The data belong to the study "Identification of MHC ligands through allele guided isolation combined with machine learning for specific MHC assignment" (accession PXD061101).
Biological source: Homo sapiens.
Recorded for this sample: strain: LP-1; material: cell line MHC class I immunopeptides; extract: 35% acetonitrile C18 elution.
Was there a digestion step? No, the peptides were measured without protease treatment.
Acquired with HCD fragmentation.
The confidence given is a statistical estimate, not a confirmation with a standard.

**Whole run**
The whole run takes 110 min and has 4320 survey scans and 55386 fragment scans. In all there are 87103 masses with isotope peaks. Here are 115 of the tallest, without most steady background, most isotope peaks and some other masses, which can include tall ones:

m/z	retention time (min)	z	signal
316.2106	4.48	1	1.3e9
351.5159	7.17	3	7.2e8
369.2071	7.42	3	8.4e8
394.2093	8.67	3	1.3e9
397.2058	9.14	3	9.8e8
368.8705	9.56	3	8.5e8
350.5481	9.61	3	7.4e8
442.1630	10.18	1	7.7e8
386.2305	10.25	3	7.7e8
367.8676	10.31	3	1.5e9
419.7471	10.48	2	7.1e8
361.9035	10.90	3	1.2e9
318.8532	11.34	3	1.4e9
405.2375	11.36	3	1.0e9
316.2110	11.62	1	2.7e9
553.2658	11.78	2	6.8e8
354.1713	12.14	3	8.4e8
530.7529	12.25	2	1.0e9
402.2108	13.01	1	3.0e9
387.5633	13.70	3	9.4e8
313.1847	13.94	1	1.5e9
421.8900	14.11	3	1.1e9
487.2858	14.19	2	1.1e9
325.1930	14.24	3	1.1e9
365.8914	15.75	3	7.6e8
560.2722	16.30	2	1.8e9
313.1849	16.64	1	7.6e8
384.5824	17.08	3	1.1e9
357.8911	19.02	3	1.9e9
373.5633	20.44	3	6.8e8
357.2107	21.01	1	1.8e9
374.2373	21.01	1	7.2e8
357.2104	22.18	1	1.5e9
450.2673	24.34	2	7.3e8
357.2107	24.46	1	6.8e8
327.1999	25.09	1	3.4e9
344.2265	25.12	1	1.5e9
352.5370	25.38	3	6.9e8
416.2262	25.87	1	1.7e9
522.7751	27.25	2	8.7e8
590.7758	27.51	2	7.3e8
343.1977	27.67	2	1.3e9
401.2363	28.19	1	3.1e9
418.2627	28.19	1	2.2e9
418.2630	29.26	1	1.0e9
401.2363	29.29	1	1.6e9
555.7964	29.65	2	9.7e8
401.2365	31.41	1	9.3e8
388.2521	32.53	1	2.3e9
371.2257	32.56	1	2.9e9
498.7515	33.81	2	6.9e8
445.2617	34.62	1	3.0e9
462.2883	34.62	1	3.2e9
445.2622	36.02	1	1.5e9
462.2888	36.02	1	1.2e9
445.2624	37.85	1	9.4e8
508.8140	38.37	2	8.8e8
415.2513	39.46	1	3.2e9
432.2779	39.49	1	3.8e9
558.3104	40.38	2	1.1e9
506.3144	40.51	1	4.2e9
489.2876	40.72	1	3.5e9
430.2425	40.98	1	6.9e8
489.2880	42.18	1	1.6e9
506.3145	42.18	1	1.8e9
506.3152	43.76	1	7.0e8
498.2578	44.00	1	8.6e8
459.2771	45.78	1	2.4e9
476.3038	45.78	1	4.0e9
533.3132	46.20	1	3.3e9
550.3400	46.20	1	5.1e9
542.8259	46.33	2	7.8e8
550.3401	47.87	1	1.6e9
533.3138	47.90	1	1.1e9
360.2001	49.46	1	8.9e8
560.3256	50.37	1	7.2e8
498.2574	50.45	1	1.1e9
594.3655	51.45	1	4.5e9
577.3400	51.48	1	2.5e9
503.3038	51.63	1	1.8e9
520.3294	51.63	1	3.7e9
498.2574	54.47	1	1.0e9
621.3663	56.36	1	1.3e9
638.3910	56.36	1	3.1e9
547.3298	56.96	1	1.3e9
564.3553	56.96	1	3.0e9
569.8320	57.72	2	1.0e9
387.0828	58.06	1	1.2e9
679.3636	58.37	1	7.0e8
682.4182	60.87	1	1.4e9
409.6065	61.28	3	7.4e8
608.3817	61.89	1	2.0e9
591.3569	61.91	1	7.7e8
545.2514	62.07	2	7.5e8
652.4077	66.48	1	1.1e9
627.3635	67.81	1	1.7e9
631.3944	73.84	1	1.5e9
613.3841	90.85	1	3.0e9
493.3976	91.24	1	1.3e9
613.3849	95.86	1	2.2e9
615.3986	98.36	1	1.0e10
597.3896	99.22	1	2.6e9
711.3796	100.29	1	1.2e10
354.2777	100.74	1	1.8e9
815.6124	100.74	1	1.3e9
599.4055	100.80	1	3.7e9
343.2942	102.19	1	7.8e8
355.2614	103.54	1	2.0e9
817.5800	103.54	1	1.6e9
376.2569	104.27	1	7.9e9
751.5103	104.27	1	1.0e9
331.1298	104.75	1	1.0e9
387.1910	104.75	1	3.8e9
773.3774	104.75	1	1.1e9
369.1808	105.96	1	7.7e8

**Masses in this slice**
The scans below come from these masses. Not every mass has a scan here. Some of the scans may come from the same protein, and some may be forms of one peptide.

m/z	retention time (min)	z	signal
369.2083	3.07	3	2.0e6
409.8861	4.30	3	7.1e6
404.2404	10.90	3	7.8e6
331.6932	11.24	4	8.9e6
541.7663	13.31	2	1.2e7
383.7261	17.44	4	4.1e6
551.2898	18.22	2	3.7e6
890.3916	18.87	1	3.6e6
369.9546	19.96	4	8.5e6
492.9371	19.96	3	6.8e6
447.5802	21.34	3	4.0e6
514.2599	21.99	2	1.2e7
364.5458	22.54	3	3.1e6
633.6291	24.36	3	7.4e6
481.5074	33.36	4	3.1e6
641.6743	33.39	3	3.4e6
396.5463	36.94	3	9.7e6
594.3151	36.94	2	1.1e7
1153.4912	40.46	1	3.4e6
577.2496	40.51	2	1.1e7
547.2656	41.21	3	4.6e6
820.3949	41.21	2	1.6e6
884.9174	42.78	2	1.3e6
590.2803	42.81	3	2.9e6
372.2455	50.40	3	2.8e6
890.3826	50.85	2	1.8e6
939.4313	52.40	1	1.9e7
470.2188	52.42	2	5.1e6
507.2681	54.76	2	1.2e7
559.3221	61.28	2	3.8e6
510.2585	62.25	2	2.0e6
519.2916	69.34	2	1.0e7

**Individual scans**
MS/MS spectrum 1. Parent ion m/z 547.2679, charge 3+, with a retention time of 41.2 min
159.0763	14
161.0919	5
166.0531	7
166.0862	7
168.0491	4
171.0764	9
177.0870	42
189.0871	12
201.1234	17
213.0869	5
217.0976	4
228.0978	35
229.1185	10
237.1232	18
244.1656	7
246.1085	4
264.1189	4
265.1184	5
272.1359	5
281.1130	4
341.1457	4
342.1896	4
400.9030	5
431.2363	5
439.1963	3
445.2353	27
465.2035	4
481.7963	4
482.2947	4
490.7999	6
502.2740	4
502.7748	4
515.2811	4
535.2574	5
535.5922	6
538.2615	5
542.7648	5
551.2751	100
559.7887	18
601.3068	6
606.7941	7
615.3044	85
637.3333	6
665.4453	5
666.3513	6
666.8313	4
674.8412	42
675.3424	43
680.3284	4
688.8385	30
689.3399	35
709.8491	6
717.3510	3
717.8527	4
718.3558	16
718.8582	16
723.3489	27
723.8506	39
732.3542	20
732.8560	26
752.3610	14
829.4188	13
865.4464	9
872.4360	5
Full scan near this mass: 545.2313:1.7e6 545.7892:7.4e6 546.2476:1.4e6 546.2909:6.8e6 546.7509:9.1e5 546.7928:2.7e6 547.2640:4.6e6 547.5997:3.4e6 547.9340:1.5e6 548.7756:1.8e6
Fragment assignments: 159.0763 -> y2-18, 161.0919 -> internal ST-28, 171.0764 -> internal ST-18, 177.0870 -> y2, 189.0871 -> internal ST, 201.1234 -> internal DL-28, 213.0869 -> internal PD, 229.1185 -> internal DL, 246.1085 -> y3-18, 264.1189 -> y3, 272.1359 -> b2, 341.1457 -> internal PDQ, 445.2353 -> b7^2+, 542.7648 -> b9-17^2+, 551.2751 -> b9^2+, 606.7941 -> b10-17^2+, 615.3044 -> b10^2+, 680.3284 -> b11-17^2+, 688.8385 -> b11^2+, 689.3399 -> b11^2+ isotope, 723.3489 -> b12-18^2+, 723.8506 -> b12-18^2+ isotope, 732.3542 -> b12^2+, 732.8560 -> b12^2+ isotope, 872.4360 -> b7-17
Peptide: RDLNRSFPDQFSTG
Match probability: 0.90
Other candidates: none in contention

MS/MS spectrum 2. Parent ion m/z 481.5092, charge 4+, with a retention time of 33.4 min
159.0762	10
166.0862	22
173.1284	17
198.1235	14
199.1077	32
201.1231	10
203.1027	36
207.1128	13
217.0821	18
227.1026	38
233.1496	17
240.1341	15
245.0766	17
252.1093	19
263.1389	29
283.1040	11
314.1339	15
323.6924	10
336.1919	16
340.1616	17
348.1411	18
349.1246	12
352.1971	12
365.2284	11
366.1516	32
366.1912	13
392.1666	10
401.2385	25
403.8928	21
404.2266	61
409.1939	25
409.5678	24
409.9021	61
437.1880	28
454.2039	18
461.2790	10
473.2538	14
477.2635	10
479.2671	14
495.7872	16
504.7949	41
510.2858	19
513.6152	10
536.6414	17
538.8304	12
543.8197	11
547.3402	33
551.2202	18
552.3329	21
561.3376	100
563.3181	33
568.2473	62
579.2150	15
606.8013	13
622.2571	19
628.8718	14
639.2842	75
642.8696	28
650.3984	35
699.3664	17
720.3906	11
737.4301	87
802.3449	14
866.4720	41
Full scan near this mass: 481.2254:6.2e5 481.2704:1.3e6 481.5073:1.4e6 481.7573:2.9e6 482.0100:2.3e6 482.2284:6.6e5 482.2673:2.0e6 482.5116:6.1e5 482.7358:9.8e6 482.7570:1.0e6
Fragment assignments: 203.1027 -> y2, 240.1341 -> b2-18, 340.1616 -> y3, 366.1516 -> internal NNH, 437.1880 -> internal ANNH, 454.2039 -> y4, 461.2790 -> b8^2+, 495.7872 -> b9-18^2+, 504.7949 -> b9^2+, 551.2202 -> y5-17, 552.3329 -> b10-18^2+, 561.3376 -> b10^2+, 568.2473 -> y5, 622.2571 -> y6-17, 639.2842 -> y6, 642.8696 -> b11^2+, 737.4301 -> b6, 802.3449 -> y7
Peptide: KETLKHLASLYANNHPS
Match probability: 0.99
Other candidates: none in contention

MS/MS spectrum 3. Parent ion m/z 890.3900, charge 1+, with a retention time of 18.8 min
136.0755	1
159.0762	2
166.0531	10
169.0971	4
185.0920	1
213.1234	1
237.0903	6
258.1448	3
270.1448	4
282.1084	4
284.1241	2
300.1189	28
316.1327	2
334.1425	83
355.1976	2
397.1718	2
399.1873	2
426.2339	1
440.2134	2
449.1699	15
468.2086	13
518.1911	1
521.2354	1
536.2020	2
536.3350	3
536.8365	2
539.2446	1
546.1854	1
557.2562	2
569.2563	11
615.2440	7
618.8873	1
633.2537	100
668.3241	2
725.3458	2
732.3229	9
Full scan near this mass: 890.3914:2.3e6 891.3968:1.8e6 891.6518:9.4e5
Fragment assignments: 159.0762 -> b2, 166.0531 -> y1, 169.0971 -> internal PA, 185.0920 -> internal PS, 237.0903 -> y2, 258.1448 -> b3, 270.1448 -> y3-64, 282.1084 -> internal PSD-18, 284.1241 -> internal DPA, 300.1189 -> internal PSD, 316.1327 -> y3-18, 334.1425 -> y3, 355.1976 -> b4, 397.1718 -> internal PSDP, 399.1873 -> internal VPSD, 449.1699 -> y4, 468.2086 -> internal PSDPA, 518.1911 -> y5-18, 536.2020 -> y5, 539.2446 -> b6-18, 557.2562 -> b6, 569.2563 -> y6-64, 615.2440 -> y6-18, 633.2537 -> y6, 668.3241 -> y7-64, 725.3458 -> b8, 732.3229 -> y7
Peptide: SAVPSDPAM(ox)
Match probability: 0.99
Other candidates: none in contention

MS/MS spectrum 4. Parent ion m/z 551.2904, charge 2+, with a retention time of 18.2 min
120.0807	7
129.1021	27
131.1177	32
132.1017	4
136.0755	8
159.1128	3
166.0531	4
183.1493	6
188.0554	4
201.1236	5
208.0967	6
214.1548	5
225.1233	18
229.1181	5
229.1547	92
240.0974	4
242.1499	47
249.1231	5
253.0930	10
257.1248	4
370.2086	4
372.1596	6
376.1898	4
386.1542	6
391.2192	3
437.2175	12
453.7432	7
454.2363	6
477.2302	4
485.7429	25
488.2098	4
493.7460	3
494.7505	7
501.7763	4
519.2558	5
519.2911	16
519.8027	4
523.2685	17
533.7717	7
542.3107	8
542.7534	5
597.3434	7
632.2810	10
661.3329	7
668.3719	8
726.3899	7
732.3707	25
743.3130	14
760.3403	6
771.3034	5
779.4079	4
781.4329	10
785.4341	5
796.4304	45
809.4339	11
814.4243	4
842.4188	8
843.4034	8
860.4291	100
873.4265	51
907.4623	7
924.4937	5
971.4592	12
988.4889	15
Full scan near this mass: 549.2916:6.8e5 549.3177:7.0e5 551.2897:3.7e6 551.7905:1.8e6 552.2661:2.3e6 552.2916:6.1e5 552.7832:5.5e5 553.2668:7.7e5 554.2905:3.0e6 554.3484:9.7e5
Fragment assignments: 132.1017 -> y1, 214.1548 -> a2, 225.1233 -> b2-17, 229.1547 -> y2, 242.1499 -> b2, 257.1248 -> internal QQ, 370.2086 -> b3, 376.1898 -> y3, 437.2175 -> b7^2+, 477.2302 -> b8-17^2+, 485.7429 -> b8^2+, 494.7505 -> y8^2+, 519.2911 -> parent-64^2+, 597.3434 -> b5, 661.3329 -> y5, 668.3719 -> y6-64, 726.3899 -> b6, 732.3707 -> y6, 796.4304 -> y7-64, 842.4188 -> y7-18, 843.4034 -> y7-17, 860.4291 -> y7, 873.4265 -> b7, 924.4937 -> y8-64, 971.4592 -> y8-17, 988.4889 -> y8
Peptide: IQQAREM(ox)PL
Match probability: 0.99
Other candidates: none in contention

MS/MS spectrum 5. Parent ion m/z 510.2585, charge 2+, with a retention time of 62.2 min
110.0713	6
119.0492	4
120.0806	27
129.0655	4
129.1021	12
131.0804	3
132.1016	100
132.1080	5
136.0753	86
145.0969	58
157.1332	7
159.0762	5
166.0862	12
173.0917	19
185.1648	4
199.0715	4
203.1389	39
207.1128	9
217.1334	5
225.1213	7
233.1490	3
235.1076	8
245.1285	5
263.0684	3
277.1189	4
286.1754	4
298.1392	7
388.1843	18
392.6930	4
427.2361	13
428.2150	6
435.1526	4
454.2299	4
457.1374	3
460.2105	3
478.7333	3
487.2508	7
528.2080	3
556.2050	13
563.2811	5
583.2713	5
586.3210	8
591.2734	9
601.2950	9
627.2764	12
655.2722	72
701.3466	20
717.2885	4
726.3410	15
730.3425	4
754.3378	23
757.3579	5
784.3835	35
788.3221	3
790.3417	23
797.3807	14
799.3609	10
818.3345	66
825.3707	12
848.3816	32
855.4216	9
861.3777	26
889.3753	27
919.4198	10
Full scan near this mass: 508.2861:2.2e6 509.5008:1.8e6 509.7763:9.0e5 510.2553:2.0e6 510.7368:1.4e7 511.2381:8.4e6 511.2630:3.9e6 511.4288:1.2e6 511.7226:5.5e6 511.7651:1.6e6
Fragment assignments: nothing assigned
Peptide: no peptide assigned

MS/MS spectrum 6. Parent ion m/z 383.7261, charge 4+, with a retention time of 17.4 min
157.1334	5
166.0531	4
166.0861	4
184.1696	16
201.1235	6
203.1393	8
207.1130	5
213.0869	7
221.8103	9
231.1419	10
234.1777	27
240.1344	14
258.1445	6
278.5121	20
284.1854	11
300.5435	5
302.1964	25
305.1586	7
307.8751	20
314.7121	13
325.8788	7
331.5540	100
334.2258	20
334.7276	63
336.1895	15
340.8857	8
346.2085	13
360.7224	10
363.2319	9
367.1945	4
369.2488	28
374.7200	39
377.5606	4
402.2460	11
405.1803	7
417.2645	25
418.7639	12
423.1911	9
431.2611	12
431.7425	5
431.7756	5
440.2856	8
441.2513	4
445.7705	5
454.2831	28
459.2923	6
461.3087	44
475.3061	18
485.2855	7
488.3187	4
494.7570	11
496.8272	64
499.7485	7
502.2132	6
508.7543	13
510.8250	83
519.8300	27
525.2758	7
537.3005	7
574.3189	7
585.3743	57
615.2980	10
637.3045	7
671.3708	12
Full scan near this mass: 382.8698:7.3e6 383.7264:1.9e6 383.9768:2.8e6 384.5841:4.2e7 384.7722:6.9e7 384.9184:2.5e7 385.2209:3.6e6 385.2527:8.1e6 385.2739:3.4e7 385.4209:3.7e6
Fragment assignments: 231.1419 -> b6^3+, 258.1445 -> y2-17, 336.1895 -> y6^2+, 346.2085 -> y3, 374.7200 -> b7^2+, 431.2611 -> b8^2+, 459.2923 -> y4, 537.3005 -> b10^2+, 574.3189 -> y5, 671.3708 -> y6
Peptide: RVRAAHGIPDLAQK
Match probability: 0.90
Other candidates: none in contention

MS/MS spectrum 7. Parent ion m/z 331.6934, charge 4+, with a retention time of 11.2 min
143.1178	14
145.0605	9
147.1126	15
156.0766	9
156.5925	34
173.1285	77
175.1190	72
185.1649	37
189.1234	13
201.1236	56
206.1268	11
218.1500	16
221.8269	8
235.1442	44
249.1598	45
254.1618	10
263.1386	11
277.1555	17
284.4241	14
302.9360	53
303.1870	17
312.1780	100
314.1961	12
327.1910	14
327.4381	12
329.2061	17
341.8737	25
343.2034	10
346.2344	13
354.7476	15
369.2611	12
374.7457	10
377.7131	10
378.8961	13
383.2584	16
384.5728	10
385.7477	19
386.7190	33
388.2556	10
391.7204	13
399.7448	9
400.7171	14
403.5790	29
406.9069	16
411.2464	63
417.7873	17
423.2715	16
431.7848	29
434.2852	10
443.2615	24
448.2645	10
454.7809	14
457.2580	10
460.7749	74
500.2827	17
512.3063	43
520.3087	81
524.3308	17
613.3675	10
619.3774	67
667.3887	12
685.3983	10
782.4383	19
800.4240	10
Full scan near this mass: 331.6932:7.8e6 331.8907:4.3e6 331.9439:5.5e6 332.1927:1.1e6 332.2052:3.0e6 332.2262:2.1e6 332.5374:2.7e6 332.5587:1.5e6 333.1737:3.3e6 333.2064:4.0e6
Fragment assignments: 145.0605 -> a2, 156.5925 -> y2^2+, 175.1190 -> y1, 206.1268 -> y3^2+, 302.9360 -> y10^4+, 303.1870 -> y10^4+ isotope, 312.1780 -> y2, 327.1910 -> parent-18^4+, 327.4381 -> parent-17^4+, 341.8737 -> y8^3+, 384.5728 -> y9^3+, 400.7171 -> b7^2+, 403.5790 -> y10^3+, 411.2464 -> y3, 457.2580 -> b8^2+, 500.2827 -> internal ERTL, 512.3063 -> y8^2+, 524.3308 -> y4, 800.4240 -> b7
Peptide: DGKERTLLVHR
Match probability: 0.99
Other candidates: none in contention

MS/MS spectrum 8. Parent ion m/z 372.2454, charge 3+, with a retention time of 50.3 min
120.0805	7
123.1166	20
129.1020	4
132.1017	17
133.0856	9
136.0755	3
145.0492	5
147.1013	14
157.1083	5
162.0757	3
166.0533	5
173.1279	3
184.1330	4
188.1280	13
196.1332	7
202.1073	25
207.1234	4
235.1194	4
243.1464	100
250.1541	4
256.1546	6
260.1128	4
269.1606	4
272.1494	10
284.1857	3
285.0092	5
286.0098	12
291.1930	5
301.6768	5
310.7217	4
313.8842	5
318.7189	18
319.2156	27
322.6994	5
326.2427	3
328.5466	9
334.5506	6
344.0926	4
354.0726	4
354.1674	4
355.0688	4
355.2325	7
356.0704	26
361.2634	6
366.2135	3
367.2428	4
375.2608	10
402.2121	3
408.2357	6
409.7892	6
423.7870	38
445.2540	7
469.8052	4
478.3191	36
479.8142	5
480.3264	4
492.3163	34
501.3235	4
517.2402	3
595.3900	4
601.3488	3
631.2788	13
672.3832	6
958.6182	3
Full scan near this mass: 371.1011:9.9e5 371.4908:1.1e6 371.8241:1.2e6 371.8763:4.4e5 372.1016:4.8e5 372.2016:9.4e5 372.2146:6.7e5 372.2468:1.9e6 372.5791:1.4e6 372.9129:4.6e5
Fragment assignments: 132.1017 -> y1, 269.1606 -> y2, 318.7189 -> b5^2+, 366.2135 -> y3, 367.2428 -> b3, 375.2608 -> b6^2+, 423.7870 -> b7^2+, 479.8142 -> y8^2+, 480.3264 -> b4, 492.3163 -> b8^2+, 958.6182 -> y8
Peptide: RPILRIPHL
Match probability: 0.99
Other candidates: none in contention

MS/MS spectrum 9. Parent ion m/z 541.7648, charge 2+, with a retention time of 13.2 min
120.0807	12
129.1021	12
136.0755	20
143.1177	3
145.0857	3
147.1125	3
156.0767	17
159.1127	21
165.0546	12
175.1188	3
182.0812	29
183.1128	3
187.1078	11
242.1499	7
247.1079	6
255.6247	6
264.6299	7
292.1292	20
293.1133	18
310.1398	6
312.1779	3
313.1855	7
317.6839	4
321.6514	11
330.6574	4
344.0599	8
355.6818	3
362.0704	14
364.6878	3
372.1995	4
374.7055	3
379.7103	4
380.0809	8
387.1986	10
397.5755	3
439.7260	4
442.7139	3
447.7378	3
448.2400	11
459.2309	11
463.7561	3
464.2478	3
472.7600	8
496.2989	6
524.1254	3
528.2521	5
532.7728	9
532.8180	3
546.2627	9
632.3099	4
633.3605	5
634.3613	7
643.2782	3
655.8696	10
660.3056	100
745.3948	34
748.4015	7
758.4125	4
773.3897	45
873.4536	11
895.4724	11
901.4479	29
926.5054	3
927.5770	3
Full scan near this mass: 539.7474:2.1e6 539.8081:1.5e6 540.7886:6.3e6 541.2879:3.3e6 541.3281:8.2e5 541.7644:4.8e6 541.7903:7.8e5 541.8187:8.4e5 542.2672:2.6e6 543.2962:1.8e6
Fragment assignments: 136.0755 -> Y immonium, 182.0812 -> y1, 242.1499 -> internal LQ, 264.6299 -> b5-18^2+, 292.1292 -> y2-18, 293.1133 -> y2-17, 310.1398 -> y2, 321.6514 -> b6-18^2+, 330.6574 -> b6^2+, 372.1995 -> b3, 387.1986 -> b7^2+, 442.7139 -> b8-17^2+, 459.2309 -> b4, 528.2521 -> b5-18, 546.2627 -> b5, 632.3099 -> a6, 643.2782 -> b6-17, 660.3056 -> b6, 745.3948 -> a7, 773.3897 -> b7, 873.4536 -> a8, 901.4479 -> b8
Peptide: RTNSSNLQY
Match probability: 0.99
Other candidates: none in contention

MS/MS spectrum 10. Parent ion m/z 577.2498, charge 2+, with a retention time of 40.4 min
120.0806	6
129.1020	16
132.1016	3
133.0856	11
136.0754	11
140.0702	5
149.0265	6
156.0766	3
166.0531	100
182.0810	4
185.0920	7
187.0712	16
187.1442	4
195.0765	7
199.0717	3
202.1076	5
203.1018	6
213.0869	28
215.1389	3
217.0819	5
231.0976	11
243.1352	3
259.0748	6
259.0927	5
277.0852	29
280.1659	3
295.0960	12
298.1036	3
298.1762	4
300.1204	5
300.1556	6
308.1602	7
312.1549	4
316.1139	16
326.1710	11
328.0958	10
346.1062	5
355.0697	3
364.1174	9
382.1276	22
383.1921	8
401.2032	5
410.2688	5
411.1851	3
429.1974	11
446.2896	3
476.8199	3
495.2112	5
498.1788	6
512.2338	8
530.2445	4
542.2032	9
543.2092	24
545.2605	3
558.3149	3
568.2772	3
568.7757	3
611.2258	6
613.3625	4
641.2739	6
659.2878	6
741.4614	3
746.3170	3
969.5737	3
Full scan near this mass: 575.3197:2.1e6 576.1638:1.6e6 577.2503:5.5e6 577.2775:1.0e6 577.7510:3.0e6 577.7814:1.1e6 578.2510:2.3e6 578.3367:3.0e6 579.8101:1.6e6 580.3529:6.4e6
Fragment assignments: 166.0531 -> y1, 187.0712 -> internal GE, 187.1442 -> internal TI-28, 199.0717 -> internal SE-18, 203.1018 -> a2, 213.0869 -> b2-18, 215.1389 -> internal TI, 217.0819 -> internal SE, 231.0976 -> b2, 243.1352 -> internal EI, 259.0927 -> internal EE, 277.0852 -> y2-18, 295.0960 -> y2, 298.1036 -> internal GEE-18, 300.1556 -> internal IGE, 316.1139 -> internal GEE, 326.1710 -> b3-18, 364.1174 -> y3-18, 382.1276 -> y3, 383.1921 -> b4-18, 401.2032 -> b4, 429.1974 -> internal IGEE, 495.2112 -> y4, 512.2338 -> b5-18, 530.2445 -> b5, 641.2739 -> b6-18, 659.2878 -> b6, 746.3170 -> y7-64
Peptide: ETIGEEISEM(ox)
Match probability: 0.99
Other candidates: none in contention

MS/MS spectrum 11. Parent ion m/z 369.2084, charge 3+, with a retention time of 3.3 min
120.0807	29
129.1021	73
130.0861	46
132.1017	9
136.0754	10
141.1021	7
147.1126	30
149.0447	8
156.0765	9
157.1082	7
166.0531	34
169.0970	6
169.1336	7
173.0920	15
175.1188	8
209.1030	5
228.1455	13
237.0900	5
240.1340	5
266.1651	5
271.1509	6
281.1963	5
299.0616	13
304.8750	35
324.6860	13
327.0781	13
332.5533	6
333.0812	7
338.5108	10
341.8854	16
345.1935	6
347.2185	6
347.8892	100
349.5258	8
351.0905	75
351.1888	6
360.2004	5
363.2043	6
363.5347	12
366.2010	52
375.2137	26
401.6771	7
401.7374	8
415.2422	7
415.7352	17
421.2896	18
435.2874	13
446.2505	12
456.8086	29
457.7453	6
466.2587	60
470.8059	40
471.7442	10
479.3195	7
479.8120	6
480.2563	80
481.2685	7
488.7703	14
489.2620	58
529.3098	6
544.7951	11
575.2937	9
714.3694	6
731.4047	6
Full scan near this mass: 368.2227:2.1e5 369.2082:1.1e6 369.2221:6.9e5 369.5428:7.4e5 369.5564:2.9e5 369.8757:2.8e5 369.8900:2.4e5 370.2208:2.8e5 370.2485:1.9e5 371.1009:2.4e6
Fragment assignments: 120.0807 -> F immonium, 129.1021 -> y1-18, 130.0861 -> y1-17, 147.1126 -> y1, 228.1455 -> b2, 266.1651 -> y4^2+, 347.2185 -> a3, 363.2043 -> parent-18^3+, 363.5347 -> parent-17^3+, 366.2010 -> b6^2+, 375.2137 -> b3, 415.7352 -> b7^2+, 446.2505 -> b4, 471.7442 -> b8-17^2+, 480.2563 -> b8^2+, 575.2937 -> b5, 714.3694 -> b6-17
Peptide: RAFAERVEK
Match probability: 0.99
Other candidates: none in contention

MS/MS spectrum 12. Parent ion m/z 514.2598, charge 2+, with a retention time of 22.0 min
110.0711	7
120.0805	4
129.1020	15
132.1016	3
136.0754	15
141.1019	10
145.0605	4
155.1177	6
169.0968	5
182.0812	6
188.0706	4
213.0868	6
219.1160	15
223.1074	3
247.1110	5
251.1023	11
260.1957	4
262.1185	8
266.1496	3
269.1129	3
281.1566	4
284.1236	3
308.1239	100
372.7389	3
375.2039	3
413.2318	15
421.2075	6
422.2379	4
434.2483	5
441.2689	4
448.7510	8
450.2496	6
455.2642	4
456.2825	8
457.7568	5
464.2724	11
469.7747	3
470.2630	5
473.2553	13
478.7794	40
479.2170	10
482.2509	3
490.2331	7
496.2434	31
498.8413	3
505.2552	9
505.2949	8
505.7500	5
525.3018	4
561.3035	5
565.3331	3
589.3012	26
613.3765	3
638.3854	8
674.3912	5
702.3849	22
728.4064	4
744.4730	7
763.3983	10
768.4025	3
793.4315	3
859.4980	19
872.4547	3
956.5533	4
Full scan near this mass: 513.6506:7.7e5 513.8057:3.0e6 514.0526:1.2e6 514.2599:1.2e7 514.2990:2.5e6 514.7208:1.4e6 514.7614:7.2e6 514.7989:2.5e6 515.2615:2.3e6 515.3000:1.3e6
Fragment assignments: 136.0754 -> Y immonium, 145.0605 -> internal GS, 182.0812 -> y1, 219.1160 -> a2, 247.1110 -> b2, 251.1023 -> y2-18, 269.1129 -> y2, 308.1239 -> y3-18, 375.2039 -> b3, 421.2075 -> y4-18, 456.2825 -> internal KDVI, 490.2331 -> b4, 505.2552 -> parent-18^2+, 505.7500 -> parent-17^2+, 525.3018 -> b5-64, 561.3035 -> a5, 589.3012 -> b5, 638.3854 -> b6-64, 674.3912 -> a6, 702.3849 -> b6, 763.3983 -> y7-18
Peptide: M(ox)VKDVIGSY
Match probability: 0.99
Other candidates: none in contention

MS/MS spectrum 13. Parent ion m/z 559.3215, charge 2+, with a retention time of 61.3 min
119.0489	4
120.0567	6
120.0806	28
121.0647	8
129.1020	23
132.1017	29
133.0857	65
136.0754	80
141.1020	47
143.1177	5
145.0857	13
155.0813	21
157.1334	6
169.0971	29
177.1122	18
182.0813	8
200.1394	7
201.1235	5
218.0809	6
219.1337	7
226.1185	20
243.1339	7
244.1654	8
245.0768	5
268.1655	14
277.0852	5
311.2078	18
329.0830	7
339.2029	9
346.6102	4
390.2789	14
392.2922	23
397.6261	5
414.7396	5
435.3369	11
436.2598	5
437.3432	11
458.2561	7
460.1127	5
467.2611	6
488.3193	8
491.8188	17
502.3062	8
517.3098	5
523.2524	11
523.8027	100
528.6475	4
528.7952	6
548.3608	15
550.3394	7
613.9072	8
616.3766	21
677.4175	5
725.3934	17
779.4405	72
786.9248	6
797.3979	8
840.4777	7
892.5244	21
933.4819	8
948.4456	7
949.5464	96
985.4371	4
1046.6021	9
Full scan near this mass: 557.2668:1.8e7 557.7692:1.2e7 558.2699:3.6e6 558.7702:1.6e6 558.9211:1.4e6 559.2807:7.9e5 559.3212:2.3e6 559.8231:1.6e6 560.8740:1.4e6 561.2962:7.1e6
Fragment assignments: 132.1017 -> y1, 136.0754 -> Y immonium, 141.1020 -> a2, 155.0813 -> internal PG, 169.0971 -> b2, 201.1235 -> y2-18, 219.1337 -> y2, 226.1185 -> b3, 268.1655 -> internal PGL, 311.2078 -> a4, 339.2029 -> b4, 488.3193 -> y4, 523.8027 -> y9^2+, 616.3766 -> y5, 779.4405 -> y6, 892.5244 -> y7, 949.5464 -> y8, 1046.6021 -> y9
Peptide: APGLYQRLSL
Match probability: 0.99
Other candidates: none in contention

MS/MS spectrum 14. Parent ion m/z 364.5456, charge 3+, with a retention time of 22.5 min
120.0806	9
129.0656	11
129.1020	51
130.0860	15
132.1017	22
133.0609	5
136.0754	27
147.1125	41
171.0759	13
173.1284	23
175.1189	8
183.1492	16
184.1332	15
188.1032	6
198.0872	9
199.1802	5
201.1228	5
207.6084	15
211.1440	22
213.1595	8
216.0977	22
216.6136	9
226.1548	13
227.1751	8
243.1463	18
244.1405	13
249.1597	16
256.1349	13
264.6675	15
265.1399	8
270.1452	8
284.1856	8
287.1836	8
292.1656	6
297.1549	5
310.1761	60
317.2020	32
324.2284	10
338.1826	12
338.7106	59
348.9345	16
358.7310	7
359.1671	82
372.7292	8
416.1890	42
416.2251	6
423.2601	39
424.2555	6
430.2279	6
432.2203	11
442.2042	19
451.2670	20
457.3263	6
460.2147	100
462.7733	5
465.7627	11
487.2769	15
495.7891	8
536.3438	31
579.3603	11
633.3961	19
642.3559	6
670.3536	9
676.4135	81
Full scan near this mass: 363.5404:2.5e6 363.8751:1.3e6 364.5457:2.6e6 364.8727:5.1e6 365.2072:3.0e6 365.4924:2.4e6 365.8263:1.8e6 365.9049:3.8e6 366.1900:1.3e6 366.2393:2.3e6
Fragment assignments: 136.0754 -> Y immonium, 175.1189 -> y1, 188.1032 -> a2, 198.0872 -> b2-18, 216.0977 -> b2, 338.1826 -> y2, 338.7106 -> y5^2+, 451.2670 -> y3, 487.2769 -> y8-17^2+, 495.7891 -> y8^2+, 579.3603 -> y4, 676.4135 -> y5
Peptide: TNTVPKLYR
Match probability: 0.99
Other candidates: none in contention

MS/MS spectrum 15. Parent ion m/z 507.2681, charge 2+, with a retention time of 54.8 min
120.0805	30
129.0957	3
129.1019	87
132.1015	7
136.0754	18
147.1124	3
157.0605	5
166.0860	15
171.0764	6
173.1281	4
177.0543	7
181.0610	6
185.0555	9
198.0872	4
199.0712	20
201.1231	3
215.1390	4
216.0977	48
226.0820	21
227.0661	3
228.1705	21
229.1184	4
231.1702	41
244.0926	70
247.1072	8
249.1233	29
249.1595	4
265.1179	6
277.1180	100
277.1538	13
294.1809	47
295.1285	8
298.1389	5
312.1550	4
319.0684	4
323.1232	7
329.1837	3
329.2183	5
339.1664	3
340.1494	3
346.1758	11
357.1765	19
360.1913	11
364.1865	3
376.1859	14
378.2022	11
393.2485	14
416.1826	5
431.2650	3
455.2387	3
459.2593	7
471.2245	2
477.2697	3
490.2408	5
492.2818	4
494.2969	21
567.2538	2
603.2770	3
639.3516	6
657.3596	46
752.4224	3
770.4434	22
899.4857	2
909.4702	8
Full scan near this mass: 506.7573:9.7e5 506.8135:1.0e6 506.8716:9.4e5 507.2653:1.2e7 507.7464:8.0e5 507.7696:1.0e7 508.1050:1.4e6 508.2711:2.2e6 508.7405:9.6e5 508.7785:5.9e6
Fragment assignments: 120.0805 -> F immonium, 136.0754 -> Y immonium, 166.0860 -> y1, 173.1281 -> internal TV-28, 201.1231 -> internal TV, 216.0977 -> a2, 226.0820 -> b2-18, 227.0661 -> b2-17, 228.1705 -> internal VK, 244.0926 -> b2, 247.1072 -> internal YT-18, 265.1179 -> internal YT, 277.1538 -> y2-17, 294.1809 -> y2, 329.1837 -> y5^2+, 329.2183 -> internal TVK, 339.1664 -> b3-18, 340.1494 -> b3-17, 346.1758 -> internal YTV-18, 357.1765 -> b3, 360.1913 -> internal IYT-18, 364.1865 -> internal YTV, 378.2022 -> internal IYT, 393.2485 -> y3, 477.2697 -> y4-17, 492.2818 -> internal YTVK, 494.2969 -> y4, 603.2770 -> b5-18, 639.3516 -> y5-18, 657.3596 -> y5, 770.4434 -> y6, 899.4857 -> y7
Peptide: NEIYTVKF
Match probability: 0.99
Other candidates: none in contention

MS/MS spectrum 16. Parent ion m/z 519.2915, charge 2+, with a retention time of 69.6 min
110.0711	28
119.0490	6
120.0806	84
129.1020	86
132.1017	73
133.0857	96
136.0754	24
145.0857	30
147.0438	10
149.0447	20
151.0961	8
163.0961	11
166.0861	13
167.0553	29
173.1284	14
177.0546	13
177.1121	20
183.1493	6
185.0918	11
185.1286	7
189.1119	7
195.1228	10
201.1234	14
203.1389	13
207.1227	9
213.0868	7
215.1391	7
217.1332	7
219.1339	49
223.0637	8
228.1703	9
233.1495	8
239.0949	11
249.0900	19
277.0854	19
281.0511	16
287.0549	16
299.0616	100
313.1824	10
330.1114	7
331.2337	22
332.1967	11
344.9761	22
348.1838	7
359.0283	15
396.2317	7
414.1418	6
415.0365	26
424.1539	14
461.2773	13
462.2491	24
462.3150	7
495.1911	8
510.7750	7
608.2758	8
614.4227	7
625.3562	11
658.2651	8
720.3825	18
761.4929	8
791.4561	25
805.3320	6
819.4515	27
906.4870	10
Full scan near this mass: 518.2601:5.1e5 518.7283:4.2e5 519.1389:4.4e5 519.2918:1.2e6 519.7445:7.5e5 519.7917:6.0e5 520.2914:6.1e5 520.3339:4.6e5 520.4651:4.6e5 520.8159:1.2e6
Fragment assignments: 120.0806 -> F immonium, 132.1017 -> y1, 185.1286 -> y2-18, 203.1389 -> y2, 213.0868 -> b2-64, 249.0900 -> a2, 277.0854 -> b2, 331.2337 -> y3, 332.1967 -> internal FAL, 424.1539 -> b3, 495.1911 -> b4, 510.7750 -> parent-17^2+, 608.2758 -> b5, 614.4227 -> y6, 761.4929 -> y7
Peptide: M(ox)EFALVKAL
Match probability: 0.90
Other candidates: none in contention

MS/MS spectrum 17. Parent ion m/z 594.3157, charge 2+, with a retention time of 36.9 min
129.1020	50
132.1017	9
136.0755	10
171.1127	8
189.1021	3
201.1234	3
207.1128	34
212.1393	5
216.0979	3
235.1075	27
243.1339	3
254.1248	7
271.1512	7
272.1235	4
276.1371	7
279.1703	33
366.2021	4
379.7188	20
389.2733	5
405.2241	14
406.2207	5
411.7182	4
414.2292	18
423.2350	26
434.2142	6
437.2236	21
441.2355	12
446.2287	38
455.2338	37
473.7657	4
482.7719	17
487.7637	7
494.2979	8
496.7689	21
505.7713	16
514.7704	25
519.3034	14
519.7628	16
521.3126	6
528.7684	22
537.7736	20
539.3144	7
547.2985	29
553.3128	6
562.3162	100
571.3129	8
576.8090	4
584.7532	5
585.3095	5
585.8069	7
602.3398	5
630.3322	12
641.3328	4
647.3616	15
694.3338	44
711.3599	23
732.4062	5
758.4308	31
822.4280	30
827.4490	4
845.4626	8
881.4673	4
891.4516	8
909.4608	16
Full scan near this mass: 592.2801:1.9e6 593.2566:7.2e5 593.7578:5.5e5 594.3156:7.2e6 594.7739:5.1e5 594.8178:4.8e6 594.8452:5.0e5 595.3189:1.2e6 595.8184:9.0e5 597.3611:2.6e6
Fragment assignments: 132.1017 -> y1, 136.0755 -> Y immonium, 254.1248 -> b2-17, 271.1512 -> b2, 279.1703 -> y2, 366.2021 -> y3, 406.2207 -> a3, 411.7182 -> b6^2+, 434.2142 -> b3, 446.2287 -> b7-18^2+, 455.2338 -> b7^2+, 494.2979 -> y4, 519.3034 -> a4, 519.7628 -> b8-18^2+, 528.7684 -> b8^2+, 547.2985 -> b4, 562.3162 -> parent-64^2+, 585.3095 -> parent-18^2+, 585.8069 -> parent-17^2+, 630.3322 -> b5-64, 641.3328 -> y5, 694.3338 -> b5, 758.4308 -> b6-64, 822.4280 -> b6, 845.4626 -> b7-64, 881.4673 -> a7, 891.4516 -> b7-18, 909.4608 -> b7
Peptide: NRYIM(ox)KSFL
Match probability: 0.99
Other candidates: none in contention

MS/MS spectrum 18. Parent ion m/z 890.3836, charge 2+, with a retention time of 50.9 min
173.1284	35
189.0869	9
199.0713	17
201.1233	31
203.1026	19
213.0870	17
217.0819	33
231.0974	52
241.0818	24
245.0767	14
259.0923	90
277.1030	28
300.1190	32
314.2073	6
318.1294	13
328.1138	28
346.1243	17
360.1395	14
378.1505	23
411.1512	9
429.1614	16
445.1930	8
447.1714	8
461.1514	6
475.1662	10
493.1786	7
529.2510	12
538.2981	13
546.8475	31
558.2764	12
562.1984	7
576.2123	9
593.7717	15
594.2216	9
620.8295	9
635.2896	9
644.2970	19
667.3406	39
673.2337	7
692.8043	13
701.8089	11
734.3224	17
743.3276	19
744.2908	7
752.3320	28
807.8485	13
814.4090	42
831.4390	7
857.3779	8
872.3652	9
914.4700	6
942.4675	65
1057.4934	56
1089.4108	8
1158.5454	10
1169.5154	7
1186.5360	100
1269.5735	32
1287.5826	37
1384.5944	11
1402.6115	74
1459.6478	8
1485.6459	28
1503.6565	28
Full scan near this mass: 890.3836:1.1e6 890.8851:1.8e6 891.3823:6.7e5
Fragment assignments: 173.1284 -> a2, 189.0869 -> internal TD-28, 199.0713 -> internal TD-18, 201.1233 -> b2, 203.1026 -> internal ET-28, 213.0870 -> internal ET-18, 217.0819 -> internal TD, 231.0974 -> internal ET, 245.0767 -> internal DE, 259.0923 -> y2-18, 277.1030 -> y2, 300.1190 -> internal TDT-18, 314.2073 -> b3, 318.1294 -> internal TDT, 328.1138 -> internal DET-18, 346.1243 -> internal DET, 360.1395 -> y3-18, 378.1505 -> y3, 447.1714 -> internal ETDT, 461.1514 -> internal DETD, 475.1662 -> y4-18, 493.1786 -> y4, 529.2510 -> b9^2+, 538.2981 -> b5, 576.2123 -> y5-18, 593.7717 -> b10^2+, 594.2216 -> y5, 635.2896 -> b11-18^2+, 644.2970 -> b11^2+, 667.3406 -> b6, 692.8043 -> b12-18^2+, 701.8089 -> b12^2+, 743.3276 -> b13-18^2+, 752.3320 -> b13^2+, 807.8485 -> b14-18^2+, 814.4090 -> b7, 914.4700 -> a8, 942.4675 -> b8, 1057.4934 -> b9, 1158.5454 -> a10, 1169.5154 -> b10-17, 1186.5360 -> b10, 1269.5735 -> b11-18, 1287.5826 -> b11, 1384.5944 -> b12-18, 1402.6115 -> b12, 1485.6459 -> b13-18, 1503.6565 -> b13
Peptide: SLLSHEFQDETDTEE
Match probability: 0.99
Other candidates: none in contention

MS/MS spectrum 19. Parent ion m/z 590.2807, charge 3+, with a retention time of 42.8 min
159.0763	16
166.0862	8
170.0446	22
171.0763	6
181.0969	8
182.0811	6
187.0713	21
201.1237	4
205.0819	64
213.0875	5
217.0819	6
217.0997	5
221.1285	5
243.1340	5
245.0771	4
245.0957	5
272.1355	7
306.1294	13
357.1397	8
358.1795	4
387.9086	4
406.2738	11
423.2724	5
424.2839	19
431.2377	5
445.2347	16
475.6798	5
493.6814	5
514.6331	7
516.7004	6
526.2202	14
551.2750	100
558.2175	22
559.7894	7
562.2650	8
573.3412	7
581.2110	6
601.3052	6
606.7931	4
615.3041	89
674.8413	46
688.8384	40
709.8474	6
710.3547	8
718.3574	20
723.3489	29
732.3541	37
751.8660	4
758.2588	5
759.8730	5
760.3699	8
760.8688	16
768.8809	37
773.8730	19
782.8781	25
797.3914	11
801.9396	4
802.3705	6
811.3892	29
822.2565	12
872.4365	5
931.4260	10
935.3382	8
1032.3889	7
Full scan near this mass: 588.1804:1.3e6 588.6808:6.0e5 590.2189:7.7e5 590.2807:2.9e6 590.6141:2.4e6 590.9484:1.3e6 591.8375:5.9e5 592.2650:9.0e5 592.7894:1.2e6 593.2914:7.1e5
Relative to scan 1, this peptide measures about 129.04 Da heavier. The peaks in common include scan 1's b2, b7^2+, b9^2+, b10^2+, b11^2+ and b12^2+. Moved by the same mass: scan 1's y2 to 306.1294 (y3 here).
Fragment assignments: 159.0763 -> internal TG, 187.0713 -> y2-18, 205.0819 -> y2, 213.0875 -> internal PD, 272.1355 -> b2, 306.1294 -> y3, 445.2347 -> b7^2+, 551.2750 -> b9^2+, 606.7931 -> b10-17^2+, 615.3041 -> b10^2+, 688.8384 -> b11^2+, 723.3489 -> b12-18^2+, 732.3541 -> b12^2+, 773.8730 -> b13-18^2+, 782.8781 -> b13^2+, 811.3892 -> b14^2+, 872.4365 -> b7-17
Peptide: RDLNRSFPDQFSTGE
Match probability: 0.99
Other candidates: none in contention

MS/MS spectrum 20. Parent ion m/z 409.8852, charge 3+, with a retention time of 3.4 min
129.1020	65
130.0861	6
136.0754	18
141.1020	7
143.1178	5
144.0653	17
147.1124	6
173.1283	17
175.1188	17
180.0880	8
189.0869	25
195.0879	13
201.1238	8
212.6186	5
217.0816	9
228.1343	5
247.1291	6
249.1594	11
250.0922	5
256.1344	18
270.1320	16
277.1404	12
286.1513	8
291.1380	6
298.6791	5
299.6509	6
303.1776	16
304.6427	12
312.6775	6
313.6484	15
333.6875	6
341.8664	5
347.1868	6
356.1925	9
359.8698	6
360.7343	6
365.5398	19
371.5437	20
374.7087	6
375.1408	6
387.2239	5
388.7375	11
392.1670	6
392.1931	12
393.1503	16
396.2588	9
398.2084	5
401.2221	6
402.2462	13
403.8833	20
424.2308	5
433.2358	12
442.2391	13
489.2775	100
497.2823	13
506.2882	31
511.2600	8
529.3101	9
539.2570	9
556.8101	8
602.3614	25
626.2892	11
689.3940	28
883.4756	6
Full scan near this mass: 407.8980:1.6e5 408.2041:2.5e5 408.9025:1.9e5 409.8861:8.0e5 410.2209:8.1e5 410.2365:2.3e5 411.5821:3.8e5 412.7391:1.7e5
Fragment assignments: 173.1283 -> internal SL-28, 175.1188 -> y1, 189.0869 -> a2, 195.0879 -> internal GH, 201.1238 -> internal SL, 217.0816 -> b2, 228.1343 -> internal VQ, 270.1320 -> b5^2+, 286.1513 -> y2-17, 303.1776 -> y2, 304.6427 -> b6-18^2+, 313.6484 -> b6^2+, 371.5437 -> y10^3+, 387.2239 -> internal SLSV, 402.2462 -> y3, 403.8833 -> parent-18^3+, 424.2308 -> internal TKGH, 433.2358 -> y8-18^2+, 442.2391 -> y8^2+, 489.2775 -> y4, 497.2823 -> y9-18^2+, 506.2882 -> y9^2+, 511.2600 -> a5, 539.2570 -> b5, 556.8101 -> y10^2+, 602.3614 -> y5, 626.2892 -> b6, 689.3940 -> y6, 883.4756 -> y8
Peptide: DTKGHSLSVQR
Match probability: 0.99
Other candidates: none in contention

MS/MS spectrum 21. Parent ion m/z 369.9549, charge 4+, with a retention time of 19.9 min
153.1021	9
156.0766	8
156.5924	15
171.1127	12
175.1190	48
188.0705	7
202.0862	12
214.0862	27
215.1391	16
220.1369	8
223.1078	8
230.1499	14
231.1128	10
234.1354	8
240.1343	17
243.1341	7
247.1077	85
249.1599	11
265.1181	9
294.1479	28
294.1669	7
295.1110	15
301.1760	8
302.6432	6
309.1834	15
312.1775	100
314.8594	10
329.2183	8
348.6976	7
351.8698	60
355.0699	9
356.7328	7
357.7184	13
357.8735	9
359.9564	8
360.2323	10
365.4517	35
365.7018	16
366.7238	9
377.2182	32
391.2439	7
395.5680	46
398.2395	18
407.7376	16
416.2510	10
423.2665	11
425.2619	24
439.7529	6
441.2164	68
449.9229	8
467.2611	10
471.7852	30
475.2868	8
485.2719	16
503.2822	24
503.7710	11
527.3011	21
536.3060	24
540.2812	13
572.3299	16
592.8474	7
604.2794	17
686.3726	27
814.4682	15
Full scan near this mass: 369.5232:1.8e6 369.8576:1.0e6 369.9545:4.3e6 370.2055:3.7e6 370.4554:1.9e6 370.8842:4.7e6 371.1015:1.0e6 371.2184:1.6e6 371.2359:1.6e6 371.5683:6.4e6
Fragment assignments: 156.5924 -> y2^2+, 175.1190 -> y1, 265.1181 -> a2, 294.1669 -> y2-18, 312.1775 -> y2, 314.8594 -> y7^3+, 357.8735 -> y8^3+, 365.4517 -> parent-18^4+, 365.7018 -> parent-17^4+, 395.5680 -> y9^3+, 407.7376 -> y6^2+, 425.2619 -> y3, 449.9229 -> y10^3+, 471.7852 -> y7^2+, 527.3011 -> y8-18^2+, 536.3060 -> y8^2+, 572.3299 -> y4, 592.8474 -> y9^2+, 686.3726 -> y5, 814.4682 -> y6
Peptide: EYLEKKNFIHR
Match probability: 0.99
Other candidates: none in contention

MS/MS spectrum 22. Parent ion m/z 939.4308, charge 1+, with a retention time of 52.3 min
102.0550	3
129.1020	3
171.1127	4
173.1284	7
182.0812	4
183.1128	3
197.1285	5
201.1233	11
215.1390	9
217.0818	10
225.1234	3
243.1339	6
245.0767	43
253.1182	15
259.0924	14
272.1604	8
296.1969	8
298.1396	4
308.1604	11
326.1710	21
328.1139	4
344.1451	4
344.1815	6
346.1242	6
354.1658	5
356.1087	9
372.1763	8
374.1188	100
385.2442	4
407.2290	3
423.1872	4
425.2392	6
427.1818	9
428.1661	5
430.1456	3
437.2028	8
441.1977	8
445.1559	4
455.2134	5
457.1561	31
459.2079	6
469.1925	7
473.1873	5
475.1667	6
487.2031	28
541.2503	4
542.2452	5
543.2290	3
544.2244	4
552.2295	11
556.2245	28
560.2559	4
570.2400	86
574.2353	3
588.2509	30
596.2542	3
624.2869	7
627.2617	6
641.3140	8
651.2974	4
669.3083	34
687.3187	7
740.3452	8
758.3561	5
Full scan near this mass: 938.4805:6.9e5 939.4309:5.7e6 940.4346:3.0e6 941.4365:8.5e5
Fragment assignments: 102.0550 -> E immonium, 171.1127 -> internal VA, 173.1284 -> internal TV-28, 182.0812 -> y1, 183.1128 -> internal TV-18, 197.1285 -> internal LT-18, 201.1233 -> internal TV, 215.1390 -> internal LT, 217.0818 -> a2, 225.1234 -> internal EL-18, 243.1339 -> internal EL, 245.0767 -> b2, 253.1182 -> y2, 259.0924 -> internal EE, 272.1604 -> internal TVA, 326.1710 -> internal ELT-18, 344.1815 -> internal ELT, 346.1242 -> a3, 354.1658 -> internal EEL-18, 372.1763 -> internal EEL, 374.1188 -> b3, 385.2442 -> internal LTVA, 459.2079 -> a4, 469.1925 -> b4-18, 487.2031 -> b4, 560.2559 -> a5, 570.2400 -> b5-18, 588.2509 -> b5, 669.3083 -> b6-18, 687.3187 -> b6, 740.3452 -> b7-18, 758.3561 -> b7
Peptide: DEELTVAY
Match probability: 0.98
Other candidates: none in contention

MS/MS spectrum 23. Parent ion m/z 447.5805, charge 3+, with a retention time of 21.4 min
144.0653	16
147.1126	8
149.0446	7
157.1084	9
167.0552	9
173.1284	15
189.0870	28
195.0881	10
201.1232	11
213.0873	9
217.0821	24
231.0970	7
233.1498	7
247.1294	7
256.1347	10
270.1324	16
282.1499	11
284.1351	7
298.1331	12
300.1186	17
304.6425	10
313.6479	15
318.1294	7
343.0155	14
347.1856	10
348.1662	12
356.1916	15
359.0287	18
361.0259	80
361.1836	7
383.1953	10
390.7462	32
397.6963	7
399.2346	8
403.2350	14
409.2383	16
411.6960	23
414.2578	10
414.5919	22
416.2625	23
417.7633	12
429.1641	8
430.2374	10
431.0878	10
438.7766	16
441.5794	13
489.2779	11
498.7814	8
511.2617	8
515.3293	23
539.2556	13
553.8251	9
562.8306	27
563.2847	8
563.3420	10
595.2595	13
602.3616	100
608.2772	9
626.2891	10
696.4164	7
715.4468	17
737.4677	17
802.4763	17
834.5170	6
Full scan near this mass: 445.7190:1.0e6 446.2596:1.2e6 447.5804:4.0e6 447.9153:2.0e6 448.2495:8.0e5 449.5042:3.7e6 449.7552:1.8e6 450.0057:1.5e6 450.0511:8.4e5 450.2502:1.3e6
Against scan 20, the neutral mass is about 113.09 Da heavier. Recurring here: scan 20's b2, b5, b5^2+, b6 and b6^2+. Shifted by that mass: that scan's y2 to 416.2625 (y3 here), y3 to 515.3293 (y4 here), y4 to 602.3616 (y5 here), y5 to 715.4468 (y6 here), y6 to 802.4763 (y7 here).
Fragment assignments: 189.0870 -> a2, 217.0821 -> b2, 270.1324 -> b5^2+, 304.6425 -> b6-18^2+, 313.6479 -> b6^2+, 361.1836 -> b7-18^2+, 399.2346 -> y3-17, 409.2383 -> y11^3+, 416.2625 -> y3, 441.5794 -> parent-18^3+, 498.7814 -> y9^2+, 511.2617 -> a5, 515.3293 -> y4, 539.2556 -> b5, 553.8251 -> y10-18^2+, 562.8306 -> y10^2+, 602.3616 -> y5, 608.2772 -> b6-18, 626.2891 -> b6, 715.4468 -> y6, 802.4763 -> y7
Peptide: DTKGHSLSVQRL
Match probability: 0.99
Other candidates: none in contention

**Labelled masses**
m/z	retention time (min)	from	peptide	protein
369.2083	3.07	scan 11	RAFAERVEK	BPTF
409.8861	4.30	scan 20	DTKGHSLSVQR	PARP14
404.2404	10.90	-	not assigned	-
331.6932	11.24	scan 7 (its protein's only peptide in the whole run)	DGKERTLLVHR	RTCB (rests on one peptide)
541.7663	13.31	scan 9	RTNSSNLQY	METTL27
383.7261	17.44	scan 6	RVRAAHGIPDLAQK	METTL27
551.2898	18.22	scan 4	IQQAREM(ox)PL	EXOSC10
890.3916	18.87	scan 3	SAVPSDPAM(ox)	HTT
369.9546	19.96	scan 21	EYLEKKNFIHR	ABL1 (or a close relative)
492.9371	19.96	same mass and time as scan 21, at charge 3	EYLEKKNFIHR	ABL1 (or a close relative)
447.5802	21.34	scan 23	DTKGHSLSVQRL	PARP14
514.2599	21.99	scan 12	M(ox)VKDVIGSY	NDN
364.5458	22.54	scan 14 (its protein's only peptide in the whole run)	TNTVPKLYR	GTF2A1 (rests on one peptide)
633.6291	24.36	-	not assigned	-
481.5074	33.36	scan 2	KETLKHLASLYANNHPS	CPD
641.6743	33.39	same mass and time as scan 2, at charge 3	KETLKHLASLYANNHPS	CPD
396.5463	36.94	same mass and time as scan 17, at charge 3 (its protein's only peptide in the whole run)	NRYIM(ox)KSFL	PPP4R3A (rests on one peptide)
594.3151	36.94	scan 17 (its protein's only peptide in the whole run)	NRYIM(ox)KSFL	PPP4R3A (rests on one peptide)
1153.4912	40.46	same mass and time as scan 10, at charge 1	ETIGEEISEM(ox)	FBXO38
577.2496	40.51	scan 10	ETIGEEISEM(ox)	FBXO38
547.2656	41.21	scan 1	RDLNRSFPDQFSTG	CPD
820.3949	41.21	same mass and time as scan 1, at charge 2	RDLNRSFPDQFSTG	CPD
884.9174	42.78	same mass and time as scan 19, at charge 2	RDLNRSFPDQFSTGE	CPD
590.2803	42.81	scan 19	RDLNRSFPDQFSTGE	CPD
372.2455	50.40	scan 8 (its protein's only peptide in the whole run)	RPILRIPHL	DNPEP (rests on one peptide)
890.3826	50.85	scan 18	SLLSHEFQDETDTEE	CPD
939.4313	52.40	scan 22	DEELTVAY	SETD7
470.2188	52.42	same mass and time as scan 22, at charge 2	DEELTVAY	SETD7
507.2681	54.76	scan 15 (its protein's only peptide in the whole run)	NEIYTVKF	RNMT (rests on one peptide)
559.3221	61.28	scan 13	APGLYQRLSL	METTL27
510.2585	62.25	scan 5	not assigned	-
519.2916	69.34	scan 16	M(ox)EFALVKAL	NDN

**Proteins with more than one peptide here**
- Scans 1, 2, 18 and 19: 4 peptides of Carboxypeptidase D (CPD, O75976). These scans cover residues 214-228, 1116-1132 and 1358-1372 of its 1380 residues.
- Scans 6, 9 and 13: 3 peptides of Methyltransferase-like protein 27 (METTL27, Q8N6F8). These scans cover residues 15-28, 108-117 and 168-176 of its 245 residues.
- Scans 12 and 16: 2 peptides of Necdin (NDN, Q99608). These scans cover residues 124-132 and 163-171 of its 321 residues.
- Scans 20 and 23: 2 peptides of Protein mono-ADP-ribosyltransferase PARP14 (PARP14, Q460N5). These scans cover residues 1587-1598 of its 1801 residues.